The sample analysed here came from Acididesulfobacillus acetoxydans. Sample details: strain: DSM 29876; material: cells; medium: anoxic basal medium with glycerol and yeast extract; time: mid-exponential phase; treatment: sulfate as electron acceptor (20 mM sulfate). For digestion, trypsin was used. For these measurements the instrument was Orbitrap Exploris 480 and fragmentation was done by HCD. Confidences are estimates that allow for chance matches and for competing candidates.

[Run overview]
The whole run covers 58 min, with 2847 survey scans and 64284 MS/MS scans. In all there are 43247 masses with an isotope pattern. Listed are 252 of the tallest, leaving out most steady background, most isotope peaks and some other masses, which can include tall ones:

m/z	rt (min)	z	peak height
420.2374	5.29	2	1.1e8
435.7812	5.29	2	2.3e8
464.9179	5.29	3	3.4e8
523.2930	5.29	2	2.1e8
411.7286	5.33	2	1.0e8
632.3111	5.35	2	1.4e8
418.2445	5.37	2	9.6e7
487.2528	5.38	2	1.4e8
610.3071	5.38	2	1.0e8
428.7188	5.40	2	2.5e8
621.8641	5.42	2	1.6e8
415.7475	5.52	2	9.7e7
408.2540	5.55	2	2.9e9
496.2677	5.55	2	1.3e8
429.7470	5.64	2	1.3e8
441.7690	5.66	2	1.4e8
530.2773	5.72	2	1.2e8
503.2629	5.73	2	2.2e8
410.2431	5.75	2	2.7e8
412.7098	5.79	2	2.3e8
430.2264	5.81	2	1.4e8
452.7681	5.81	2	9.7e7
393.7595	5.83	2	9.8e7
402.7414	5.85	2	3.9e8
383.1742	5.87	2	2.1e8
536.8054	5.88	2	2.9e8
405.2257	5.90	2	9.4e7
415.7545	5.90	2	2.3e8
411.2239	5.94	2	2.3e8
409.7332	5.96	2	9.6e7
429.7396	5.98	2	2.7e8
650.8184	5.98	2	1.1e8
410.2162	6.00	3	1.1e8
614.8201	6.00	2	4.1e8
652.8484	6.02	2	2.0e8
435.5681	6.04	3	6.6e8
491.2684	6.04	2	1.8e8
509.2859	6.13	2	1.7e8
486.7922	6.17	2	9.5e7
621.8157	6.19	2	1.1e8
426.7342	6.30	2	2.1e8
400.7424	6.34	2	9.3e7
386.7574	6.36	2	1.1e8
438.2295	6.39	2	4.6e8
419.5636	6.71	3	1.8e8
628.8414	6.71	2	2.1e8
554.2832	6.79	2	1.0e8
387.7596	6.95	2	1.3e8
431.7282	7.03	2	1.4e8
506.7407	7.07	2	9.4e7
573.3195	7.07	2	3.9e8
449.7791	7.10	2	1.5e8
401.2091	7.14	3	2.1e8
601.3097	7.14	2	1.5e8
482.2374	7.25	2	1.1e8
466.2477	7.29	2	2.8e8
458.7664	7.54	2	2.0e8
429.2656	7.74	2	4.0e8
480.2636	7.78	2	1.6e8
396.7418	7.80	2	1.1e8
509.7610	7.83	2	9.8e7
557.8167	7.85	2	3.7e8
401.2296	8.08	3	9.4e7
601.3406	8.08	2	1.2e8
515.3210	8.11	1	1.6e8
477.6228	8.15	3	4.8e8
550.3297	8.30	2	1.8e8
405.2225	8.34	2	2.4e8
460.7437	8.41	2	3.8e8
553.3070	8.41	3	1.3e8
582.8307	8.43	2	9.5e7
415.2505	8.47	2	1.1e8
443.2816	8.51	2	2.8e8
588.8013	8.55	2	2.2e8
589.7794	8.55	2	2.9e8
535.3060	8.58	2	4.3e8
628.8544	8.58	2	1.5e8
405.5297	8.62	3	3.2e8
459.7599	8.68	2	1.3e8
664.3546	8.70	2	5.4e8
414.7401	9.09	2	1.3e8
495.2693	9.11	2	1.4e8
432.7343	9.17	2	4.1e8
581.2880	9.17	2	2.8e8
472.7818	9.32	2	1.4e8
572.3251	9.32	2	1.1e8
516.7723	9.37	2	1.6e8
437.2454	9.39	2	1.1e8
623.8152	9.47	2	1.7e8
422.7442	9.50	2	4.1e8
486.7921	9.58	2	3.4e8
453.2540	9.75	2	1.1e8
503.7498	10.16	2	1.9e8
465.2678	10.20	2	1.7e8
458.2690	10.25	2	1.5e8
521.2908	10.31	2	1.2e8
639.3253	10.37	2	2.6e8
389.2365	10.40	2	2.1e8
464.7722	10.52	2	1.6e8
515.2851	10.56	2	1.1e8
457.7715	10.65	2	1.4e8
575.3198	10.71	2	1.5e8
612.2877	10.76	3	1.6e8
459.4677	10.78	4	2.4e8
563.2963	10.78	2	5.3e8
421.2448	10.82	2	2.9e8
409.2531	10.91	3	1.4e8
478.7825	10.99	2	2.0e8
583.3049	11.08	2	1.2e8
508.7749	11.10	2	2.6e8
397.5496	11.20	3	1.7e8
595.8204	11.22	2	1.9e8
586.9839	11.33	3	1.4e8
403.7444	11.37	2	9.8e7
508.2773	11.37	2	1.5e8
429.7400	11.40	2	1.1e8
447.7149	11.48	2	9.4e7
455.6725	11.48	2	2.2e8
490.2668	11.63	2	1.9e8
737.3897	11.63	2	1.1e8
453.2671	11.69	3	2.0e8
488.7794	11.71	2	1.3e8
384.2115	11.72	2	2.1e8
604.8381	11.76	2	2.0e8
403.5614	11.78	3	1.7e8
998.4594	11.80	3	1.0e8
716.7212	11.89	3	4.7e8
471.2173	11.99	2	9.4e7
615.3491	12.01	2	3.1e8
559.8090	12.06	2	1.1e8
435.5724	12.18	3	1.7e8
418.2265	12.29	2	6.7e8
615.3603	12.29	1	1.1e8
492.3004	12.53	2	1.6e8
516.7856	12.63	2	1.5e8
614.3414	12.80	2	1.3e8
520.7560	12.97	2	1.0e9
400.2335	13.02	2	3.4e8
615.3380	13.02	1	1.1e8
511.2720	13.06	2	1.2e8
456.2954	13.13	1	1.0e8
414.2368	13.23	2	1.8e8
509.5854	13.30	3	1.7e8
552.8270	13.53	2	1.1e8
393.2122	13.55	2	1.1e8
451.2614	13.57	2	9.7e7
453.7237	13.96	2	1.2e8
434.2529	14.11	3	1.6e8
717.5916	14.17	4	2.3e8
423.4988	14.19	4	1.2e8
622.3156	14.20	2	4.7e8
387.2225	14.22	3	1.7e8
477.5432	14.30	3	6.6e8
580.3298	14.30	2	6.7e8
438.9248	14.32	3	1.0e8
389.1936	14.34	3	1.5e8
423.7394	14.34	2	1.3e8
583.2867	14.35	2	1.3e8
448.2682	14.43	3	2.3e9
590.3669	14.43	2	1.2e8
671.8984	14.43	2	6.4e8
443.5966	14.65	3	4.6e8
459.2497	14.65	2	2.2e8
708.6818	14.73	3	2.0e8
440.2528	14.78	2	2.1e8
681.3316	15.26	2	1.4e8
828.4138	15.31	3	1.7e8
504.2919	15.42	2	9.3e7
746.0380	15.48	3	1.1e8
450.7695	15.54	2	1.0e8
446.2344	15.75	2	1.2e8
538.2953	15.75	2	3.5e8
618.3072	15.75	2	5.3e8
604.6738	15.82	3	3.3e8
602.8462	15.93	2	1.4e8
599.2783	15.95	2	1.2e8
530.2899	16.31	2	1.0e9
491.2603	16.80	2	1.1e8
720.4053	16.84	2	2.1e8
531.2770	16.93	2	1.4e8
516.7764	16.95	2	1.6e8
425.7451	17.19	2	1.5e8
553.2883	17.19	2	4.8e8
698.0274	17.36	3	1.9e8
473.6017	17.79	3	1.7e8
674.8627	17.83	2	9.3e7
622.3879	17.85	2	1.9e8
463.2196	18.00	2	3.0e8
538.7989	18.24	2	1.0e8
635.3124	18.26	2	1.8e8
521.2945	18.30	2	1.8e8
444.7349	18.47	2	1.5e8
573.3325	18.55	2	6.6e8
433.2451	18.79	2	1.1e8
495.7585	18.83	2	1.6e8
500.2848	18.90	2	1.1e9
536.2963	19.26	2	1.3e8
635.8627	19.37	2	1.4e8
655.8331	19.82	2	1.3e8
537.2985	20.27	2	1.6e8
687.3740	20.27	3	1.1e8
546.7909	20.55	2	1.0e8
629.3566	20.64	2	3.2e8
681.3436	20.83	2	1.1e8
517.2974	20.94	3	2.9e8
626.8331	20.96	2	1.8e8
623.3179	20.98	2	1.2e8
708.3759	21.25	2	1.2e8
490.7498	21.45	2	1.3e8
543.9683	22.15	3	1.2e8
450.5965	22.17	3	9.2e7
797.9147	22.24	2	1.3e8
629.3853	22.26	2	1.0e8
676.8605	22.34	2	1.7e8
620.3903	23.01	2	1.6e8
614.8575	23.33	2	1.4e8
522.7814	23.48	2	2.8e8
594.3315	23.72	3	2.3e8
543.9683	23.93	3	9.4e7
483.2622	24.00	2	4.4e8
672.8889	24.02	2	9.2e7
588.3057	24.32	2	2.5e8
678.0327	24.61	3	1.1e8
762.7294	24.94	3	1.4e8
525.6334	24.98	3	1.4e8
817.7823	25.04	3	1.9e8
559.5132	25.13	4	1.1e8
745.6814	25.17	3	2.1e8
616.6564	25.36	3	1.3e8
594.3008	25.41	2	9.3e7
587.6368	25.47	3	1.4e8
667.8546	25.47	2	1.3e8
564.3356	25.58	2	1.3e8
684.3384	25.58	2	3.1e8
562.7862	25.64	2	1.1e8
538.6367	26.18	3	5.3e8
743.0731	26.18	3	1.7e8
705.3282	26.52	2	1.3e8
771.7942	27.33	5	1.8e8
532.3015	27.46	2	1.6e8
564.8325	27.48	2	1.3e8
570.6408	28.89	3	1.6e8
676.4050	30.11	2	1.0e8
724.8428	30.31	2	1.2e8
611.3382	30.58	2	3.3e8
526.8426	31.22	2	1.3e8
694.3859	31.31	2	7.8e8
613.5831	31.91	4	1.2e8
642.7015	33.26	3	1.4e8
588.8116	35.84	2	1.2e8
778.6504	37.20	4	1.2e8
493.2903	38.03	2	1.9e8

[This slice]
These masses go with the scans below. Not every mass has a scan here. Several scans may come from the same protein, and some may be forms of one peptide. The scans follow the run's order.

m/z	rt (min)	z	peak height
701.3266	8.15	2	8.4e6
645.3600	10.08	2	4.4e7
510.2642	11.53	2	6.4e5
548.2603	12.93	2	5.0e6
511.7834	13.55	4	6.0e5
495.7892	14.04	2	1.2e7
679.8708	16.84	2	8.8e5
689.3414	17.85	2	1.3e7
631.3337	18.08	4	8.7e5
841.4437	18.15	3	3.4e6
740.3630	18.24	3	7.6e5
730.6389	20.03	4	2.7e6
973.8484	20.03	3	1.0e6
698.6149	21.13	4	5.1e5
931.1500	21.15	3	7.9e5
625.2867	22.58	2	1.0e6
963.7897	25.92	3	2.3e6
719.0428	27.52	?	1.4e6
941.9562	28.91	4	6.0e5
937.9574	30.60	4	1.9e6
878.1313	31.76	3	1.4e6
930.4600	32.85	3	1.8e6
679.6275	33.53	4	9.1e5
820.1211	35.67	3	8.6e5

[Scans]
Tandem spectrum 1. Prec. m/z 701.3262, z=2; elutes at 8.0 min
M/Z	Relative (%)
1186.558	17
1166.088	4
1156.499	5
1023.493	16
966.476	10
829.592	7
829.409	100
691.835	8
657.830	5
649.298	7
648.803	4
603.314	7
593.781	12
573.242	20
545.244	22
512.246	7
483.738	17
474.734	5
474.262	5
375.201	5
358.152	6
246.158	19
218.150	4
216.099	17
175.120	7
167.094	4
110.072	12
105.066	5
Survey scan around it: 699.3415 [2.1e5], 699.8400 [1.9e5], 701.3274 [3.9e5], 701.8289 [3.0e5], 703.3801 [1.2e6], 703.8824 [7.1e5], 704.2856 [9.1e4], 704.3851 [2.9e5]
Peak assignments:
110.072 immonium H
175.120 y1
216.099 b2
246.158 y2
358.152 internal YGH
375.201 y3
474.734 y8-18^2
483.738 y8^2
512.246 y9^2
573.242 b5
593.781 y10^2
603.314 y5
648.803 y11-18^2
649.298 y11-17^2
829.409 y7
966.476 y8
1023.493 y9
1156.499 b10
1186.558 y10
Best hit: SQYGHPEEVEAR, 99%
Source protein: peptidylprolyl isomerase (DEACI_0531, A0A8S0XV02)

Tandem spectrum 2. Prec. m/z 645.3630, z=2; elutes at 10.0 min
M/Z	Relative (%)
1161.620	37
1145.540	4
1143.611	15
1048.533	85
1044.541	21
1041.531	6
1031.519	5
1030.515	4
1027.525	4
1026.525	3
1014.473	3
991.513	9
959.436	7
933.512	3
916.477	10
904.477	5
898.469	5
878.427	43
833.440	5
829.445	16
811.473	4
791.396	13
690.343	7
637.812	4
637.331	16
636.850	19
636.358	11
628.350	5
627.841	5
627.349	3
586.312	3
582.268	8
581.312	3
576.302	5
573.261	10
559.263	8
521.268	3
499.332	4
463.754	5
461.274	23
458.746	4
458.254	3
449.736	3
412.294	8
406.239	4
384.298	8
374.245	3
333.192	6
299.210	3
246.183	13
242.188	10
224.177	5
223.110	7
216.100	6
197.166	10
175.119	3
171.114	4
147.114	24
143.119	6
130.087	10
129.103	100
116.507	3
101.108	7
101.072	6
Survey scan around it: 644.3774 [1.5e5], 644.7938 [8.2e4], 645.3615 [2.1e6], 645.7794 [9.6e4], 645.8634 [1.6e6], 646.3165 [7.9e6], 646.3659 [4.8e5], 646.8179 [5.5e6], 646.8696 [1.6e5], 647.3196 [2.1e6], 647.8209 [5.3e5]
Peak assignments:
101.072 immonium Q
101.108 a1
129.103 y1-18
130.087 y1-17
143.119 internal LG-28
147.114 y1
171.114 internal LG
216.100 internal TN
224.177 b2-18
242.188 b2
246.183 y2
299.210 b3
374.245 y3
384.298 a4
412.294 b4
449.736 b9-18^2
458.746 b9^2
461.274 y4
499.332 b5
576.302 y5
581.312 y11^2
636.358 parent-18^2
636.850 parent-17^2
690.343 y6
791.396 y7
829.445 b8
878.427 y8
898.469 b9-18
916.477 b9
991.513 y9
1026.525 b10-18
1027.525 b10-17
1030.515 y10-18
1031.519 y10-17
1044.541 b10
1048.533 y10
1143.611 b11
1161.620 y11
Best hit: KLGLSTNDSQVK, 99%
Source protein: peptidylprolyl isomerase (DEACI_0531, A0A8S0XV02)

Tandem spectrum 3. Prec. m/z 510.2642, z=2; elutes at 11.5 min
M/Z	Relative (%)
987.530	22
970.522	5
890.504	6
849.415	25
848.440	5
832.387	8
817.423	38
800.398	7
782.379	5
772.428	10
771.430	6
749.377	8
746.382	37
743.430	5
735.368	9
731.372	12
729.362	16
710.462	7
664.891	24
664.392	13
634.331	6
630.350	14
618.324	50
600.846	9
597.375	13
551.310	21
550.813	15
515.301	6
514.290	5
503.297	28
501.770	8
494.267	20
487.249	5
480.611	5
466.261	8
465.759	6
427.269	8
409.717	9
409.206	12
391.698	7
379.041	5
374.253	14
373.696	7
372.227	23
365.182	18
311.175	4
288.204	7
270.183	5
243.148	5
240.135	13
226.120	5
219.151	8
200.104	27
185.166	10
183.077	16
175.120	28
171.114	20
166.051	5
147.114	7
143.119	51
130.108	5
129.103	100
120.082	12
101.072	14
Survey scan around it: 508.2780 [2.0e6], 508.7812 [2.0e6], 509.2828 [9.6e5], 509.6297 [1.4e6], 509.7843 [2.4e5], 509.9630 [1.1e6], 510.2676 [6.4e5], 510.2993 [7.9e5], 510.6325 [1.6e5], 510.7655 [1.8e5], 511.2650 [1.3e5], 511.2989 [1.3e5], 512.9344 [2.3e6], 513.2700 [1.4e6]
Peak assignments:
101.072 immonium Q
120.082 immonium F
129.103 y1-18
130.108 y1-18 13C
143.119 a2
147.114 y1
171.114 b2
372.227 y3
487.249 y4
634.331 y5
735.368 y6
832.387 y7-17
849.415 y7
Best hit: AVNTFDPQK, 99%
Source protein: RNA polymerase sigma factor (DEACI_0181, A0A8S0X6Y0)

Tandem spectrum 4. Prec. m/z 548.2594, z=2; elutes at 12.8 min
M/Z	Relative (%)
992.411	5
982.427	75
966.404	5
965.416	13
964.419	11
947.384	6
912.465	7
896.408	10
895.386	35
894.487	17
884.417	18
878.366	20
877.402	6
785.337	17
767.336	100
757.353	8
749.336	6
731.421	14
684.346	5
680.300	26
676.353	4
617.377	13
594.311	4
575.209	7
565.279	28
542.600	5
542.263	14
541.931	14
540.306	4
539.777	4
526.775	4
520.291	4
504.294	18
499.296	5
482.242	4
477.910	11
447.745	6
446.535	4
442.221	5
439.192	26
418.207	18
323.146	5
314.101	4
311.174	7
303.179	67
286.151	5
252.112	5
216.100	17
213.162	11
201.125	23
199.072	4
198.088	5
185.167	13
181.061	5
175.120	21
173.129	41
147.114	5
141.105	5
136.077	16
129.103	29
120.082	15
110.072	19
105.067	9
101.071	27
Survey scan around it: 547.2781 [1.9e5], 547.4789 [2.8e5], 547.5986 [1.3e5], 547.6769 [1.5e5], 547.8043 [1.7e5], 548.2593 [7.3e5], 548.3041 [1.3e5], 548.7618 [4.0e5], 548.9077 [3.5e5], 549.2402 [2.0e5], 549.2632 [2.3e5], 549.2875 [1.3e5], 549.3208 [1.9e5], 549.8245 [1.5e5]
Peak assignments:
101.071 immonium Q
120.082 immonium F
173.129 a2
175.120 y1
198.088 internal SQ-18
201.125 b2
216.100 internal SQ
286.151 y2-17
303.179 y2
311.174 b3-18
418.207 y3
439.192 y7-18^2
565.279 y4
680.300 y5
767.336 y6
878.366 y7-17
895.386 y7
964.419 y8-18
965.416 y8-18 13C
982.427 y8
Best hit: ISQSDFDQR, 99%
Source protein: peptidylprolyl isomerase (DEACI_0531, A0A8S0XV02)

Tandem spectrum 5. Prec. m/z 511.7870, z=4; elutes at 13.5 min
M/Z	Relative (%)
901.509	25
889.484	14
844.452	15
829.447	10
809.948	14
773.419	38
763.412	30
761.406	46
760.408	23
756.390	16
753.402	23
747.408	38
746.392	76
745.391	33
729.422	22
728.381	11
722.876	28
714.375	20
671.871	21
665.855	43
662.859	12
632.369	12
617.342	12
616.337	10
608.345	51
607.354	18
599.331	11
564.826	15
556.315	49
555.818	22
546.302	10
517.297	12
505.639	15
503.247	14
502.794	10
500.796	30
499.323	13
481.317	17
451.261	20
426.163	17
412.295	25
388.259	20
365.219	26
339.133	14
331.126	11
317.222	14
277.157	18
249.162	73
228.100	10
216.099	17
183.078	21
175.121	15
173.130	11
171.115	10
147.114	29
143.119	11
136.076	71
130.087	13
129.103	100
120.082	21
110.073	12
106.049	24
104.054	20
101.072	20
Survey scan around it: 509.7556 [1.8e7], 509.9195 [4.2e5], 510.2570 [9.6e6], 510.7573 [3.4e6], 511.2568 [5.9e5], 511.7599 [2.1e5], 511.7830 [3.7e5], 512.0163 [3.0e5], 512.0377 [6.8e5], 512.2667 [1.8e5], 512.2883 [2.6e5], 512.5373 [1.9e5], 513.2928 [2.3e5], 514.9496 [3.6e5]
Compared with scan 2, this peptide measures about 754.41 Da heavier. Recurring here: that scan's b4, b5, b8 and y1.
Peak assignments:
101.072 immonium Q
129.103 y1-18
130.087 y1-17
147.114 y1
317.222 y3
331.126 internal TND
388.259 y4
412.295 b4
451.261 y8^2
481.317 b5-18
499.323 b5
500.796 y9^2
517.297 y5
555.818 y10-18^2
556.315 y10-17^2
564.826 y10^2
599.331 y11-18^2
608.345 y11^2
665.855 y12^2
722.876 y13^2
756.390 y7-17
773.419 y7
829.447 b8
901.509 y8
Best hit: KLGLSTNDSQVKQQEAGLK, 99%
Source protein: peptidylprolyl isomerase (DEACI_0531, A0A8S0XV02)

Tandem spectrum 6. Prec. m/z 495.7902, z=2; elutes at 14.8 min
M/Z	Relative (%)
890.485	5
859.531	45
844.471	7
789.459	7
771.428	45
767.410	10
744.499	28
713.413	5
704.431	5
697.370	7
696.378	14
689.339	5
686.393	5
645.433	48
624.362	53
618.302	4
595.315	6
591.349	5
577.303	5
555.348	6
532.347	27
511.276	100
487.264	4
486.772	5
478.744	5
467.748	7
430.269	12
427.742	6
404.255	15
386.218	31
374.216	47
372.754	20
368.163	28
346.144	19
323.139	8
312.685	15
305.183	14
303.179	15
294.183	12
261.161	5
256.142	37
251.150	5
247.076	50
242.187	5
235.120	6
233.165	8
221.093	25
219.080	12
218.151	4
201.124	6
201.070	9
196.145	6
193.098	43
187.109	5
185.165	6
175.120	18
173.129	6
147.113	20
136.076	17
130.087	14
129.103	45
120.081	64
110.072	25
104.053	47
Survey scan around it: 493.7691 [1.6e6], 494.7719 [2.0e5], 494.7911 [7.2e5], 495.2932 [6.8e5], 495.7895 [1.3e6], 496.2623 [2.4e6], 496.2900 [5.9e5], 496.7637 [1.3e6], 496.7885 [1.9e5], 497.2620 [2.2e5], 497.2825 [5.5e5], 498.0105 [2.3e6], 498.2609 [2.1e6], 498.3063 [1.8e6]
Peak assignments:
104.053 immonium M
129.103 y1-18
130.087 y1-17
147.113 y1
201.124 y2-17
218.151 y2
219.080 a2
247.076 b2
305.183 y3
346.144 b3
372.754 y7^2
404.255 y4
430.269 y8^2
532.347 y5
645.433 y6
686.393 b6
744.499 y7
844.471 b8
859.531 y8
Best hit: MDVLKVSAK, 99%
Source protein: Sporulation stage V, protein S (DEACI_0364, A0A8S0W9C6)
Probable second peptide in the scan: GYFLHAGAR/2 at m/z 496.26, with y1 175.120, b2 221.093, y3 303.179, b3 368.163, y4 374.216, y5 511.276, b5 618.302, y6 624.362, b6 689.339, y7 771.428

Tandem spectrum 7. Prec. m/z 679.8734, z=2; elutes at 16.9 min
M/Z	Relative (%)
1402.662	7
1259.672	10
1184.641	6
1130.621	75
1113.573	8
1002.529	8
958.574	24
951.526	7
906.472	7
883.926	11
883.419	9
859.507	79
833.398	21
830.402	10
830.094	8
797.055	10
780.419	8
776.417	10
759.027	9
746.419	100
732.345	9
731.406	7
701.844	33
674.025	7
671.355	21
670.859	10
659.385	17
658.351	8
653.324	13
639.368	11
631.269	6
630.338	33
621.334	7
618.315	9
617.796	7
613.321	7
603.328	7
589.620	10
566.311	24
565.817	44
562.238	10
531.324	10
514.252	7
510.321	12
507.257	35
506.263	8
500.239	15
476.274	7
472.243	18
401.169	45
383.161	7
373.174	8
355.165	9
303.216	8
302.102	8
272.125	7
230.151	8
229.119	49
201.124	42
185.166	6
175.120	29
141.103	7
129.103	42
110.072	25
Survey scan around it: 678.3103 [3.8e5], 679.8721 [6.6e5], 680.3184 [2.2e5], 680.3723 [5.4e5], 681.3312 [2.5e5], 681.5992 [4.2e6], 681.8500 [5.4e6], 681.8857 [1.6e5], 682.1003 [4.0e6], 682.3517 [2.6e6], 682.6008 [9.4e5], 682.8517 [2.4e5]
Peak assignments:
129.103 y1-18
201.124 a2
229.119 b2
272.125 internal GDV
302.102 internal EGD
303.216 y2
373.174 a4
383.161 b4-18
401.169 b4
472.243 a5
500.239 b5
531.324 y4
565.817 y10^2
613.321 b6
621.334 y11-18^2
630.338 y11^2
659.385 y5
670.859 parent-18^2
671.355 parent-17^2
746.419 y6
859.507 y7
958.574 y8
1130.621 y10
1259.672 y11
Best hit: VEGDVISQEVRK, 99%
Source protein: peptidylprolyl isomerase (DEACI_0531, A0A8S0XV02)

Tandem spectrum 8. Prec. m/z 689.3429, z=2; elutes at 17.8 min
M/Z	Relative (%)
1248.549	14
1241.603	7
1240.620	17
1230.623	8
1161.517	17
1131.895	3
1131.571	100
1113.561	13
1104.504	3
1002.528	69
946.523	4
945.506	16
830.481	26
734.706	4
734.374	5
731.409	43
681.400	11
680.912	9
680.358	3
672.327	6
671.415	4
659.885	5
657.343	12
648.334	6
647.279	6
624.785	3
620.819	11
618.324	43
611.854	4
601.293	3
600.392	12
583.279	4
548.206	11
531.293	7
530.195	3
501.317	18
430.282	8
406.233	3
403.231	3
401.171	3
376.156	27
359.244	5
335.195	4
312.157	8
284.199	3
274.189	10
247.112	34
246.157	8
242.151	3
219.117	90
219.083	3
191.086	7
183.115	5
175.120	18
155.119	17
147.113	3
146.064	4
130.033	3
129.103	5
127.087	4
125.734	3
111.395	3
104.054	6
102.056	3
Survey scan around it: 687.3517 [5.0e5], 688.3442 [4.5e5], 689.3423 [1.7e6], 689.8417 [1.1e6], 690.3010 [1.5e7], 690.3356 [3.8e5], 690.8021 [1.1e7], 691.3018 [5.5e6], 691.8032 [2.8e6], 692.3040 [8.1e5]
Peak assignments:
102.056 immonium E
104.054 immonium M
175.120 y1
183.115 b2-64
219.117 a2
247.112 b2
274.189 y2
312.157 b3-64
376.156 b3
401.171 internal VEGD
403.231 y3
530.195 b5-18
531.293 y4
548.206 b5
583.279 b6-64
601.293 y5-17
618.324 y5
647.279 b6
657.343 parent-64^2
731.409 y6
830.481 y7
945.506 y8
1002.528 y9
1104.504 b10
1113.561 y10-18
1131.571 y10
Best hit: M[Oxidation]VEGDVISQEVR, 99%
Source protein: peptidylprolyl isomerase (DEACI_0531, A0A8S0XV02)

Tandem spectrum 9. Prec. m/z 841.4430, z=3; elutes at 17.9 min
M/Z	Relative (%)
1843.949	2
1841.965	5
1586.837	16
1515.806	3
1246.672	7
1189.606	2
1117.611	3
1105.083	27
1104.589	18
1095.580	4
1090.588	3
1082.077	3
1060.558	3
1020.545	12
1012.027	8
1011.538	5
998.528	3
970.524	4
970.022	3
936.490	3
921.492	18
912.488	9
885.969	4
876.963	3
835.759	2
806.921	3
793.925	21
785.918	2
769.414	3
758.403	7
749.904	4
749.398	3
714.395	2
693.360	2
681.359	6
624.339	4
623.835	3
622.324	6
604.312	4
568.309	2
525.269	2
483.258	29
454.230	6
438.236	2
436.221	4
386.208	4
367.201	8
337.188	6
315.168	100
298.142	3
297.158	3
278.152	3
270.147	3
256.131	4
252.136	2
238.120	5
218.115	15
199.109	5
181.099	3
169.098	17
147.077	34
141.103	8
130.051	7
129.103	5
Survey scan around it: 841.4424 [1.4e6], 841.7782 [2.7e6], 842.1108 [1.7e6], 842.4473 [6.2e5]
Peak assignments:
130.051 y1-17
141.103 internal AP-28
147.077 y1
169.098 internal AP
181.099 internal PT-18
199.109 internal PT
218.115 y2
238.120 internal APS-18
252.136 internal PTA-18
256.131 internal APS
270.147 internal PTA
297.158 y3-18
298.142 y3-17
315.168 y3
337.188 internal PAPA
367.201 internal APTP
386.208 y4
438.236 internal PTAAP
454.230 internal PSAPT
483.258 y5
525.269 internal PTAAPS
623.835 b11^2
624.339 b11^2 13C
681.359 y7
749.398 b14-18^2
749.904 b14-17^2
758.403 b14^2
793.925 b15^2
835.759 parent-17^3
876.963 b17-18^2
885.969 b17^2
912.488 b18-18^2
921.492 b18^2
936.490 y10
970.022 b19^2
970.524 b19^2 13C
1011.538 b20-18^2
1012.027 b20-17^2
1020.545 b20^2
1060.558 y12-18
1095.580 b22-18^2
1104.589 b22^2
1105.083 b22^2 13C
1117.611 b10
1246.672 b11
1515.806 b14
1586.837 b15
1841.965 b18
Best hit: KATIKYAHGFEPTAAPSAPTPAPAQ, 99%
Source protein: peptidylprolyl isomerase (DEACI_0531, A0A8S0XV02)

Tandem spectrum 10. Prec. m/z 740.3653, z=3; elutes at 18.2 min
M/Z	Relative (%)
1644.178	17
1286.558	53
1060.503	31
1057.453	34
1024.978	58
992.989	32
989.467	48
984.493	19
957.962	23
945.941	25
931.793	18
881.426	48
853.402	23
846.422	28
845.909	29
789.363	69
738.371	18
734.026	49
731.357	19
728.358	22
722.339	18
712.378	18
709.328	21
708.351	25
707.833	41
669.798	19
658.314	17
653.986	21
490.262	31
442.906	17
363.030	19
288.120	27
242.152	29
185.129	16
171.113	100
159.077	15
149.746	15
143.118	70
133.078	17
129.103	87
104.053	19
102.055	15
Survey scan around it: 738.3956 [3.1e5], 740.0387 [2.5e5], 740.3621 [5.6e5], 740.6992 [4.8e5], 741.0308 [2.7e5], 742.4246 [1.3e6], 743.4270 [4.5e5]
Peak assignments:
102.055 immonium E
104.053 immonium M
129.103 y1-18
143.118 a2
159.077 internal AS
171.113 b2
185.129 internal AL
242.152 b3
288.120 internal ASE
490.262 y5
707.833 y13^2
738.371 y7
789.363 y14^2
845.909 y15^2
853.402 y8
881.426 y16^2
945.941 y17^2
989.467 y18^2
1024.978 y19^2
1057.453 y10
1060.503 y20^2
1286.558 y12
Best hit: VAASEALYKTQGM[Oxidation]DFTSAQGK, 99%
Source protein: peptidylprolyl isomerase (DEACI_0531, A0A8S0XV02)

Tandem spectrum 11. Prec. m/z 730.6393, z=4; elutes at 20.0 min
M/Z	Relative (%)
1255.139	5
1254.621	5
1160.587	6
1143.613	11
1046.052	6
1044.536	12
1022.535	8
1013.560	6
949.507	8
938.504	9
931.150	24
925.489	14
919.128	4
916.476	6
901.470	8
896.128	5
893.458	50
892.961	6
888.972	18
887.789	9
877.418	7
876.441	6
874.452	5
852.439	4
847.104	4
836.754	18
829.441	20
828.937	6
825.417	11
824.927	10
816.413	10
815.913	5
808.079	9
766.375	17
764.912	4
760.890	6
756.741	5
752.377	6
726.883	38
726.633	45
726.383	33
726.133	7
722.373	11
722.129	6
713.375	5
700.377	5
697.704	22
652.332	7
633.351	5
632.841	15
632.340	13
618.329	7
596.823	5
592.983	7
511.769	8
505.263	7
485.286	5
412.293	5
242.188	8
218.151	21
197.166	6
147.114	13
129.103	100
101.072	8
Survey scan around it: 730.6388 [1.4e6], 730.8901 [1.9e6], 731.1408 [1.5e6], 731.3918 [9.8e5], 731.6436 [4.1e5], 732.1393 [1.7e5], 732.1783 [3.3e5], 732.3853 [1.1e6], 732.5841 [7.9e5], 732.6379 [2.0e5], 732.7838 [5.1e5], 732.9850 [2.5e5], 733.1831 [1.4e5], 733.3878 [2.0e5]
Relative to scan 5, the neutral mass is about 875.41 Da heavier. Recurring here: that scan's b4, b8 and y1. Moved by the same mass, divided by the ion's charge: that scan's y8^2 to 888.972 (y16^2 here), y9^2 to 938.504 (y17^2 here), y11^2 to 1046.052 (y19^2 here), y13^2 to 1160.587 (y21^2 here).
Peak assignments:
101.072 immonium Q
129.103 y1-18
147.114 y1
218.151 y2
242.188 b2
412.293 b4
505.263 y5
511.769 y9^2
592.983 y16^3
596.823 y11^2
632.340 y12^2
632.841 y12^2 13C
652.332 y6
697.704 y19^3
700.377 b13^2
726.133 parent-18^4
726.383 parent-17^4
726.633 parent-17^4 13C
726.883 parent-17^4 13C2
752.377 y14-17^2
756.741 b21^3
760.890 y14^2
766.375 y7
815.913 y15-18^2
816.413 y15-17^2
824.927 y15^2
828.937 b15^2
829.441 b8
836.754 y23^3
874.452 y24^3
877.418 y8-17
888.972 y16^2
892.961 b17^2
893.458 y25^3
901.470 b25^3
916.476 b9
931.150 y26^3
938.504 y17^2
949.507 b18^2
1013.560 b19^2
1022.535 y9
1044.536 b10
1046.052 y19^2
1143.613 b11
1160.587 y21^2
1254.621 y23^2
Best hit: KLGLSTNDSQVKQQEAGLKQNFGTEAK, 99%
Source protein: peptidylprolyl isomerase (DEACI_0531, A0A8S0XV02)

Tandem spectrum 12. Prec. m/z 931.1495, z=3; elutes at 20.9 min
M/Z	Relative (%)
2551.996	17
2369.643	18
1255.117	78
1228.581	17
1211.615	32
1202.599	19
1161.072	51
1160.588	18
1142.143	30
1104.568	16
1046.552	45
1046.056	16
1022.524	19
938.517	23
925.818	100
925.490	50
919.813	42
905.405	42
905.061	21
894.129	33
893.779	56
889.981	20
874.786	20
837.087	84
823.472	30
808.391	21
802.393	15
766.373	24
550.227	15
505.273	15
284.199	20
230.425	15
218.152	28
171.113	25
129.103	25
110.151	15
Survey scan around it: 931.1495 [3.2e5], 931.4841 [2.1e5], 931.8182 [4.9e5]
Relative to scan 11, this peptide measures about 128.10 Da lighter. Recurring here: scan 11's y2, y5, y7, y9, y17^2, y19^2 and y21^2. Moved by the same mass: that scan's b4 to 284.199 (b3 here).
Peak assignments:
129.103 y1-18
171.113 b2
218.152 y2
284.199 b3
505.273 y5
766.373 y7
925.490 parent-17^3
925.818 parent-17^3 13C
938.517 y17^2
1022.524 y9
1046.056 y19^2
1160.588 y21^2
1202.599 y22-17^2
Best hit: LGLSTNDSQVKQQEAGLKQNFGTEAK, 90%
Source protein: peptidylprolyl isomerase (DEACI_0531, A0A8S0XV02)

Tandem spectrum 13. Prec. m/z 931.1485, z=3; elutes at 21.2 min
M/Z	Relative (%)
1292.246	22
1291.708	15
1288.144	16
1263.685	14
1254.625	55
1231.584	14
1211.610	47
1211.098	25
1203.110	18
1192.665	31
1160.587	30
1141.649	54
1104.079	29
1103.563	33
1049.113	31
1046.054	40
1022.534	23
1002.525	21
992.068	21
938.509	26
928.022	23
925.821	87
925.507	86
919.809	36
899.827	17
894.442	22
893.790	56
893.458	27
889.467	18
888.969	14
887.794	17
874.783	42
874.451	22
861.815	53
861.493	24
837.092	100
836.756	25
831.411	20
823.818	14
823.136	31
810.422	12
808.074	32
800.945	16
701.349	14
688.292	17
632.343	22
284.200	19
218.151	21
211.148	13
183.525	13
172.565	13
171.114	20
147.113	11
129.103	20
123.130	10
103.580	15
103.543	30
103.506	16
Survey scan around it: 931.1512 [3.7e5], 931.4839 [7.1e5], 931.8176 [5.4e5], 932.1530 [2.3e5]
Same precursor as scan 12 and at about the same time. Shared peaks include that scan's b2, b3, y2, y9, y17^2, y19^2 and y21^2.
Peak assignments:
129.103 y1-18
147.113 y1
171.114 b2
218.151 y2
284.200 b3
632.343 y12^2
701.349 b7
836.756 y23^3
874.451 y24^3
874.783 y24^3 13C
888.969 y16^2
889.467 y16^2 13C
893.458 y25^3
893.790 y25^3 13C
894.442 y8
938.509 y17^2
1002.525 y18^2
1022.534 y9
1046.054 y19^2
1103.563 y20^2
1160.587 y21^2
1211.098 y22^2
1211.610 y22^2 13C
1254.625 y23^2
1263.685 y12
Best hit: LGLSTNDSQVKQQEAGLKQNFGTEAK, 99%
Source protein: peptidylprolyl isomerase (DEACI_0531, A0A8S0XV02)

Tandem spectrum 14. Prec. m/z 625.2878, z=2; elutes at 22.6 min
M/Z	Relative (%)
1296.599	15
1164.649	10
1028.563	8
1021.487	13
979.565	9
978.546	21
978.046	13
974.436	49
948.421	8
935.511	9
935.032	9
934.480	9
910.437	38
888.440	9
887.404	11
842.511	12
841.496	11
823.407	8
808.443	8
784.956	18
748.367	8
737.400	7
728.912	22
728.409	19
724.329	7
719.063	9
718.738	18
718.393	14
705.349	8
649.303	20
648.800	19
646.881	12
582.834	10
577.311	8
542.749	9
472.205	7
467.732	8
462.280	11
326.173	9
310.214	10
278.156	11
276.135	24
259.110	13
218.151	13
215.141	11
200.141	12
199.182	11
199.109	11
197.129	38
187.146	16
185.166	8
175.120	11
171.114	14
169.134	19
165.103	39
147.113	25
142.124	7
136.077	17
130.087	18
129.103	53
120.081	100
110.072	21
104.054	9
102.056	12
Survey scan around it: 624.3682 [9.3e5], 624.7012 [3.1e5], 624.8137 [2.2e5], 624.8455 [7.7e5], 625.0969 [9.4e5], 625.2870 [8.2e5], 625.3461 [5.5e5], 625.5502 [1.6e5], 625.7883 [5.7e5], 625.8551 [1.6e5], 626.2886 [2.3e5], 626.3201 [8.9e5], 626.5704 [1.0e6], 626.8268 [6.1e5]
Peak assignments:
104.054 immonium M
120.081 immonium F
129.103 y1-18
130.087 y1-17
136.077 immonium Y
147.113 y1
259.110 b2-17
276.135 b2
278.156 y2
462.280 y4
542.749 y9-18^2
577.311 y5
724.329 y6
823.407 y7-64
887.404 y7
910.437 y8-64
974.436 y8
Best hit: FQSYM[Oxidation]DALMK, 99%
Source protein: peptidylprolyl isomerase (DEACI_0531, A0A8S0XV02)

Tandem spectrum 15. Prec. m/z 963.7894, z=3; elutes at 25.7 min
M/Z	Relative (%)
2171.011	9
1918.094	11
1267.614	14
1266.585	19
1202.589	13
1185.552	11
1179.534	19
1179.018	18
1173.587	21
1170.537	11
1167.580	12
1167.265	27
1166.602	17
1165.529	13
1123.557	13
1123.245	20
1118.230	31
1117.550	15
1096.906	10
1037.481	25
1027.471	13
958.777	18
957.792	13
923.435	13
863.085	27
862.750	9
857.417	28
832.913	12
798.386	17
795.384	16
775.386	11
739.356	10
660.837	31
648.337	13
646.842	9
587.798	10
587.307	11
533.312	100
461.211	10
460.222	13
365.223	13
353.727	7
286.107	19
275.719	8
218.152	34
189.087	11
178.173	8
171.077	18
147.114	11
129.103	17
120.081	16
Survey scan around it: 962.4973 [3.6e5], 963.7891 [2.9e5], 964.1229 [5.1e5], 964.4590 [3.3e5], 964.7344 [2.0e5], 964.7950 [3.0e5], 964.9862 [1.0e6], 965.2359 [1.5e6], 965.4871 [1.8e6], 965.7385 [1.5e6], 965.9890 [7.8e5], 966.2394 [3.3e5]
Peak assignments:
120.081 immonium F
129.103 y1-18
147.114 y1
171.077 b2-18
189.087 b2
218.152 y2
286.107 b3-18
365.223 y3
533.312 y5
648.337 y6
795.384 y7
857.417 y15-17^2
862.750 y24^3
863.085 y24^3 13C
923.435 y8
957.792 parent-18^3
1037.481 y9
1165.529 y10
1170.537 b22-17^2
1179.018 b22^2
1202.589 y11-64
1266.585 y11
Best hit: STDPGSKDKGGELGFFTQNQM[Oxidation]DPAFAK, 90%
Source protein: peptidylprolyl isomerase (DEACI_0531, A0A8S0XV02)

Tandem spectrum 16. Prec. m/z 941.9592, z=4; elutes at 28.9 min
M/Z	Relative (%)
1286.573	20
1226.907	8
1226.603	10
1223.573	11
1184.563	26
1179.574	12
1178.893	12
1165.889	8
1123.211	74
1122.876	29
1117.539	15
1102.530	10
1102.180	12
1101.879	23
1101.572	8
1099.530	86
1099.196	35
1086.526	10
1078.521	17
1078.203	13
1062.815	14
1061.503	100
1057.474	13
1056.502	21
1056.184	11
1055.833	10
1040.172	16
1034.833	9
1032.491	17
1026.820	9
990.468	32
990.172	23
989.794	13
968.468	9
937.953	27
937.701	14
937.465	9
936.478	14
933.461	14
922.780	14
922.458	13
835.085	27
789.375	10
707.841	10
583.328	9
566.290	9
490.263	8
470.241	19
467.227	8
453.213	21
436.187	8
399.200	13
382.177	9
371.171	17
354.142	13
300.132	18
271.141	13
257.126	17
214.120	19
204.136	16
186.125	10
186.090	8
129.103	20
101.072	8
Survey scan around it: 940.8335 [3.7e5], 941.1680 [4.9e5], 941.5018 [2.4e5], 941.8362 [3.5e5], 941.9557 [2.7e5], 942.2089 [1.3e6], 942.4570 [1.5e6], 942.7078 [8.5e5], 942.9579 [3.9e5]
Against scan 10, the neutral mass is about 1545.73 Da heavier. The peaks in common include scan 10's y5, y10, y12, y13^2 and y14^2.
Peak assignments:
101.072 immonium Q
129.103 y1-18
186.090 internal GQ
186.125 a2
204.136 y2
214.120 b2
257.126 internal GQA
271.141 b3
300.132 internal NGQ
371.171 internal NGQA
382.177 b4-17
399.200 b4
453.213 b5-17
470.241 b5
490.263 y5
566.290 b6-17
583.328 b6
707.841 y13^2
789.375 y14^2
835.085 y23^3
922.458 b26^3
937.465 parent-18^4
937.701 parent-17^4
937.953 b18^2
989.794 y27^3
1032.491 y28^3
1057.474 y10
1061.503 y29^3
1099.196 y30^3
1099.530 y30^3 13C
1122.876 y31^3
1123.211 y31^3 13C
1179.574 y22-17^2
1184.563 y33^3
1286.573 y12
Best hit: VNGQAISQSDFDQRVAASEALYKTQGM[Oxidation]DFTSAQGK, 90%
Source protein: peptidylprolyl isomerase (DEACI_0531, A0A8S0XV02)

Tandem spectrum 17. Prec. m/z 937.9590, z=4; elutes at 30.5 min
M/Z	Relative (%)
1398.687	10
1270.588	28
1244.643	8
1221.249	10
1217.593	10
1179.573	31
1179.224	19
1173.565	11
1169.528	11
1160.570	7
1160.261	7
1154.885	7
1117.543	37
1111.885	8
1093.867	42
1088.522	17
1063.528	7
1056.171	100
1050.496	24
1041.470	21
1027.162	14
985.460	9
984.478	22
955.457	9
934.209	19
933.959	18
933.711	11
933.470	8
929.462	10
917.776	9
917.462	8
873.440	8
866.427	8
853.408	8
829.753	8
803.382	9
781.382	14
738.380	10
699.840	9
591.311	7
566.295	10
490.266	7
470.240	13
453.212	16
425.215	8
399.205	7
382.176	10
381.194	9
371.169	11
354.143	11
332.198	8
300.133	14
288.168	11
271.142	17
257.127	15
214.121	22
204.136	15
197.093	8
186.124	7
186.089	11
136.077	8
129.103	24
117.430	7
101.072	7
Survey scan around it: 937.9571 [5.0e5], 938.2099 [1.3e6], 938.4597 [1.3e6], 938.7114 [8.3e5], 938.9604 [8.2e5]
Against scan 16, this peptide measures about 16.00 Da lighter. The peaks in common include scan 16's b2, b3, b4, b5, y2 and y5. Shifted by that mass, divided by the ion's charge: scan 16's y10 to 1041.470, y12 to 1270.588, y13^2 to 699.840, y14^2 to 781.382, y23^3 to 829.753.
Peak assignments:
101.072 immonium Q
129.103 y1-18
136.077 immonium Y
186.089 internal GQ
186.124 a2
197.093 b2-17
204.136 y2
214.121 b2
257.127 internal GQA
271.142 b3
300.133 internal NGQ
332.198 y3
371.169 internal NGQA
381.194 b4-18
382.176 b4-17
399.205 b4
453.212 b5-17
470.240 b5
490.266 y5
566.295 b6-17
591.311 y6
699.840 y13^2
738.380 y7
781.382 y14^2
829.753 y23^3
853.408 y8
873.440 y16^2
929.462 b18-17^2
933.470 parent-18^4
933.711 parent-17^4
933.959 parent-17^4 13C
934.209 parent-17^4 13C2
955.457 y26^3
984.478 y27^3
1027.162 y28^3
1041.470 y10
1056.171 y29^3
1093.867 y30^3
1117.543 y31^3
1169.528 y11
1179.224 y33^3
1270.588 y12
1398.687 y13
Best hit: VNGQAISQSDFDQRVAASEALYKTQGMDFTSAQGK, 99%
Source protein: peptidylprolyl isomerase (DEACI_0531, A0A8S0XV02)

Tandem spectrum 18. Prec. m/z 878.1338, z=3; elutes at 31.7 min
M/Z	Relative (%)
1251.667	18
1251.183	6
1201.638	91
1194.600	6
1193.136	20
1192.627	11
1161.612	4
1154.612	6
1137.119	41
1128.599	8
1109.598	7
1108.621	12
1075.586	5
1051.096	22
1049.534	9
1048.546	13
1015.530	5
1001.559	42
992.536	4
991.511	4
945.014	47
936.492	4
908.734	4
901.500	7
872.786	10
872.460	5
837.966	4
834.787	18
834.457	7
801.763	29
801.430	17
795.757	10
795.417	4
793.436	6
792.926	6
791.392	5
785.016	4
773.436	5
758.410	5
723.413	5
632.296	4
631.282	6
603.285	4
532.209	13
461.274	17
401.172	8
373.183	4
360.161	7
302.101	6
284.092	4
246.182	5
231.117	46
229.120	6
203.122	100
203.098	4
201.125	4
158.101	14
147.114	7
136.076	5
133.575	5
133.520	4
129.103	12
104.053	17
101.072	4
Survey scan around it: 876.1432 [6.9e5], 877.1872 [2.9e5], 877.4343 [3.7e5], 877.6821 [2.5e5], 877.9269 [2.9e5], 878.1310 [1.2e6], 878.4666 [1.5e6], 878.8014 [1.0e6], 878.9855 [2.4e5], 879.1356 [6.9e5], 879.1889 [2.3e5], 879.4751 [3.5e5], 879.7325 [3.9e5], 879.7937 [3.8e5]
Compared with scan 2, the neutral mass is about 1342.67 Da heavier. Recurring here: scan 2's y1, y2, y4, y7, y9, y10 and y11.
Peak assignments:
101.072 immonium Q
104.053 immonium M
129.103 y1-18
147.114 y1
201.125 internal IS
203.122 a2
229.120 internal VE
231.117 b2
246.182 y2
284.092 internal EGD-18
302.101 internal EGD
360.161 b3
401.172 internal VEGD
461.274 y4
532.209 b5
603.285 a6
631.282 b6
723.413 y13^2
758.410 y21^3
791.392 y7
792.926 b14^2
801.430 y22^3
801.763 y22^3 13C
872.460 parent-17^3
901.500 y16^2
936.492 y17-17^2
945.014 y17^2
991.511 y9
992.536 y18-18^2
1001.559 y18^2
1048.546 y10
1051.096 y19^2
1108.621 y20^2
1128.599 y21-17^2
1137.119 y21^2
1161.612 y11
1192.627 y22-18^2
1193.136 y22-17^2
1201.638 y22^2
1251.183 y23^2
Best hit: MVEGDVISQEVRKLGLSTNDSQVK, 99%
Source protein: peptidylprolyl isomerase (DEACI_0531, A0A8S0XV02)

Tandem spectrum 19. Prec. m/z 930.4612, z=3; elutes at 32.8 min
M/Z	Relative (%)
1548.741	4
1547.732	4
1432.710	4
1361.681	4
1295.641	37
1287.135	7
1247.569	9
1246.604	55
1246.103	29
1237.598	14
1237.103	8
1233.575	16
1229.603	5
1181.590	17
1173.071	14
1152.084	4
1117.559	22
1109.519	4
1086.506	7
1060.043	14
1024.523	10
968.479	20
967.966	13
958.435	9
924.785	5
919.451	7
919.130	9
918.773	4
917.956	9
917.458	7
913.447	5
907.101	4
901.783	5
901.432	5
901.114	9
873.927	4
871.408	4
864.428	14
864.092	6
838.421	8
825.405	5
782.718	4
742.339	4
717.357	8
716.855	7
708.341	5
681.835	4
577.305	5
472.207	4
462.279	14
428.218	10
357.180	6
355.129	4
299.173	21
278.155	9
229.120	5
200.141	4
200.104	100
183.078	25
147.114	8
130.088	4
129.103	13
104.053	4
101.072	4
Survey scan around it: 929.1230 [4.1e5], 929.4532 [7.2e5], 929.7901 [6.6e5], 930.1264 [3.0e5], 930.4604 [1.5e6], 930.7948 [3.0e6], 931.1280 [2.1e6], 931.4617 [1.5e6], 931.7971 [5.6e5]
Relative to scan 14, this peptide measures about 1539.80 Da heavier. Recurring here: scan 14's y1, y2, y4 and y5.
Peak assignments:
101.072 immonium Q
104.053 immonium M
129.103 y1-18
130.088 y1-17
147.114 y1
183.078 b2-17
200.104 b2
200.141 internal AK
229.120 internal VE
278.155 y2
299.173 b3
357.180 internal QVE
428.218 b4
462.279 y4
472.207 internal VEQD
577.305 y5
708.341 y6
716.855 y12^2
717.357 y12^2 13C
742.339 b7
838.421 y14^2
864.092 y23^3
864.428 y23^3 13C
871.408 y7
873.927 y15^2
917.458 y16^2
917.956 y16^2 13C
924.785 parent-17^3
958.435 y8
967.966 y17^2
1024.523 y18^2
1060.043 y19^2
1086.506 y9
1117.559 y20^2
1173.071 y21-17^2
1181.590 y21^2
1233.575 y10
1237.103 y22-18^2
1237.598 y22-17^2
1246.103 y22^2
1246.604 y22^2 13C
1287.135 y23-17^2
1295.641 y23^2
1361.681 y11
1432.710 y12
1547.732 y13
1548.741 y13 13C
Best hit: AQVEQDALTSAKDAKFQSYMDALMK, 99%
Source protein: peptidylprolyl isomerase (DEACI_0531, A0A8S0XV02)

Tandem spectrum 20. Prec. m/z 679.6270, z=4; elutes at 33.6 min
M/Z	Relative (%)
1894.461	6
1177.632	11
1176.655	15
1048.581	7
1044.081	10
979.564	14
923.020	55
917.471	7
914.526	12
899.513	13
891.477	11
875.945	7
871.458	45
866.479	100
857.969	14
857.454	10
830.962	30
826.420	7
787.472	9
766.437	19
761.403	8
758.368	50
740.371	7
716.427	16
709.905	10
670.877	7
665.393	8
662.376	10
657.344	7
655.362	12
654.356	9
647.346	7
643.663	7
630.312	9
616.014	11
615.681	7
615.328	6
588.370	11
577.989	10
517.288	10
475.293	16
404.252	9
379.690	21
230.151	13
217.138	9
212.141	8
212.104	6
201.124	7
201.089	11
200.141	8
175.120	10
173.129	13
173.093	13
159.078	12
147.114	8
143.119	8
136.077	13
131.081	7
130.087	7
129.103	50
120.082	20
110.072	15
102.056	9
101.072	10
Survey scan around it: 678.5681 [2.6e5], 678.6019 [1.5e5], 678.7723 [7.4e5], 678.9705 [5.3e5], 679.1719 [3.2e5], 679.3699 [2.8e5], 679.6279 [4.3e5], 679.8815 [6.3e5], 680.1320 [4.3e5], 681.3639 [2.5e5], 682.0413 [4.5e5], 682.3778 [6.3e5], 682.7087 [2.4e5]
Peak assignments:
101.072 immonium Q
102.056 immonium E
120.082 immonium F
129.103 y1-18
130.087 y1-17
147.114 y1
173.093 internal AE-28
200.141 internal KA
201.089 internal AE
212.141 b2-18
230.151 b2
379.690 b7^2
404.252 y3
475.293 y4
577.989 y16^3
588.370 y5
615.681 y17^3
616.014 y17^3 13C
630.312 b6
709.905 y13^2
716.427 y6
740.371 b7-18
758.368 b7
766.437 y14^2
787.472 y7
830.962 y15^2
857.969 y16-17^2
866.479 y16^2
871.458 b8
891.477 b17^2
923.020 y17^2
979.564 y18^2
1048.581 y9
1176.655 y11
Best hit: TKAEAEQIIAELNKGANFAQLAKEK, 99%
Source protein: peptidylprolyl isomerase (DEACI_0531, A0A8S0XV02)

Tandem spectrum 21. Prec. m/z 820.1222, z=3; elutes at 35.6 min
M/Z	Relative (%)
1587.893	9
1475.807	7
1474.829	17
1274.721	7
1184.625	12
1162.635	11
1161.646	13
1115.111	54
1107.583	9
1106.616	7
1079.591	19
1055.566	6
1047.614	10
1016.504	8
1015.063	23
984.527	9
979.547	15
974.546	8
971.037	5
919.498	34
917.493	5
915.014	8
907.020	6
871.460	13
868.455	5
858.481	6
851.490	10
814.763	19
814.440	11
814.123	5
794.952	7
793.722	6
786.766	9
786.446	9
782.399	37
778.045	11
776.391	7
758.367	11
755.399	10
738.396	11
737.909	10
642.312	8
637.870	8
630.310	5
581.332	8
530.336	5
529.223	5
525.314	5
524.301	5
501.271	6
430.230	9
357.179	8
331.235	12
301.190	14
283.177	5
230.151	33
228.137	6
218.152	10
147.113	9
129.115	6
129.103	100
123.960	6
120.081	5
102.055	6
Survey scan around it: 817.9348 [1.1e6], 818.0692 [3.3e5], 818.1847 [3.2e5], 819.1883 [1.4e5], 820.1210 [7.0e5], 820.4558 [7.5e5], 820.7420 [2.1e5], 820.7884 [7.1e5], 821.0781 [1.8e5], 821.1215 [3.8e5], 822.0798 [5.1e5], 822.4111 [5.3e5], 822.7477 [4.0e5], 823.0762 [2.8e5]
Compared with scan 20, this peptide measures about 257.13 Da lighter. The peaks in common include that scan's b2, b6, b7, b8 and y1. Shifted by that mass, divided by the ion's charge: that scan's y4 to 218.152 (y2 here), y5 to 331.235 (y3 here), y7 to 530.336 (y5 here), y13^2 to 581.332 (y11^2 here), y14^2 to 637.870 (y12^2 here).
Peak assignments:
102.055 immonium E
120.081 immonium F
129.103 y1-18
147.113 y1
218.152 y2
228.137 internal LN
230.151 b2
283.177 b3-18
301.190 b3
331.235 y3
357.179 internal ELN
430.230 b4
501.271 b5
524.301 y10^2
530.336 y5
581.332 y11^2
630.310 b6
637.870 y12^2
737.909 y14^2
758.367 b7
814.123 parent-18^3
814.440 parent-17^3
871.460 b8
915.014 y17^2
919.498 y9
971.037 y18-17^2
979.547 y18^2
984.527 b9
1015.063 y19^2
1047.614 y10
1055.566 b10
1079.591 y20^2
1115.111 y21^2
1161.646 y11
1184.625 b11
1274.721 y12
1474.829 y14
1587.893 y15
Best hit: TKAEAEQIIAELNKGANFAQLAK, 99%
Source protein: peptidylprolyl isomerase (DEACI_0531, A0A8S0XV02)

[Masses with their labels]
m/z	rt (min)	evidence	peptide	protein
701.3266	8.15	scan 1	SQYGHPEEVEAR	peptidylprolyl isomerase (A0A8S0XV02)
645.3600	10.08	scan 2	KLGLSTNDSQVK	peptidylprolyl isomerase (A0A8S0XV02)
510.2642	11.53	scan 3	AVNTFDPQK	RNA polymerase sigma factor (A0A8S0X6Y0)
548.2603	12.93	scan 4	ISQSDFDQR	peptidylprolyl isomerase (A0A8S0XV02)
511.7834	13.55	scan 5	KLGLSTNDSQVKQQEAGLK	peptidylprolyl isomerase (A0A8S0XV02)
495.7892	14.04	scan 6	MDVLKVSAK	Sporulation stage V, protein S (A0A8S0W9C6)
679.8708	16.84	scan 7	VEGDVISQEVRK	peptidylprolyl isomerase (A0A8S0XV02)
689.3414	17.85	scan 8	M[Oxidation]VEGDVISQEVR	peptidylprolyl isomerase (A0A8S0XV02)
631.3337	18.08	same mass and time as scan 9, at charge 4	KATIKYAHGFEPTAAPSAPTPAPAQ	peptidylprolyl isomerase (A0A8S0XV02)
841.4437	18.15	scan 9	KATIKYAHGFEPTAAPSAPTPAPAQ	peptidylprolyl isomerase (A0A8S0XV02)
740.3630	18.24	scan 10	VAASEALYKTQGM[Oxidation]DFTSAQGK	peptidylprolyl isomerase (A0A8S0XV02)
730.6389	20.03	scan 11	KLGLSTNDSQVKQQEAGLKQNFGTEAK	peptidylprolyl isomerase (A0A8S0XV02)
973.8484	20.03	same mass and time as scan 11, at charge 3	KLGLSTNDSQVKQQEAGLKQNFGTEAK	peptidylprolyl isomerase (A0A8S0XV02)
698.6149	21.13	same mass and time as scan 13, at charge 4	LGLSTNDSQVKQQEAGLKQNFGTEAK	peptidylprolyl isomerase (A0A8S0XV02)
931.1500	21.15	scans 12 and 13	LGLSTNDSQVKQQEAGLKQNFGTEAK	peptidylprolyl isomerase (A0A8S0XV02)
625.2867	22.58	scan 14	FQSYM[Oxidation]DALMK	peptidylprolyl isomerase (A0A8S0XV02)
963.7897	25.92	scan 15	STDPGSKDKGGELGFFTQNQM[Oxidation]DPAFAK	peptidylprolyl isomerase (A0A8S0XV02)
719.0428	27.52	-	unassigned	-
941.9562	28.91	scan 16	VNGQAISQSDFDQRVAASEALYKTQGM[Oxidation]DFTSAQGK	peptidylprolyl isomerase (A0A8S0XV02)
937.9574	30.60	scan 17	VNGQAISQSDFDQRVAASEALYKTQGMDFTSAQGK	peptidylprolyl isomerase (A0A8S0XV02)
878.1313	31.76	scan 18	MVEGDVISQEVRKLGLSTNDSQVK	peptidylprolyl isomerase (A0A8S0XV02)
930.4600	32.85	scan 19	AQVEQDALTSAKDAKFQSYMDALMK	peptidylprolyl isomerase (A0A8S0XV02)
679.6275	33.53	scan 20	TKAEAEQIIAELNKGANFAQLAKEK	peptidylprolyl isomerase (A0A8S0XV02)
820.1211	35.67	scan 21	TKAEAEQIIAELNKGANFAQLAK	peptidylprolyl isomerase (A0A8S0XV02)

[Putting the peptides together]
- Scans 1, 2, 4, 5, 7, 8, 9, 10, 11, 12, 13, 14, 15, 16, 17, 18, 19, 20 and 21: 17 peptides of peptidylprolyl isomerase (DEACI_0531, A0A8S0XV02). These scans cover residues 33-67, 81-119, 164-175, 181-232 and 274-323 of its 323 residues.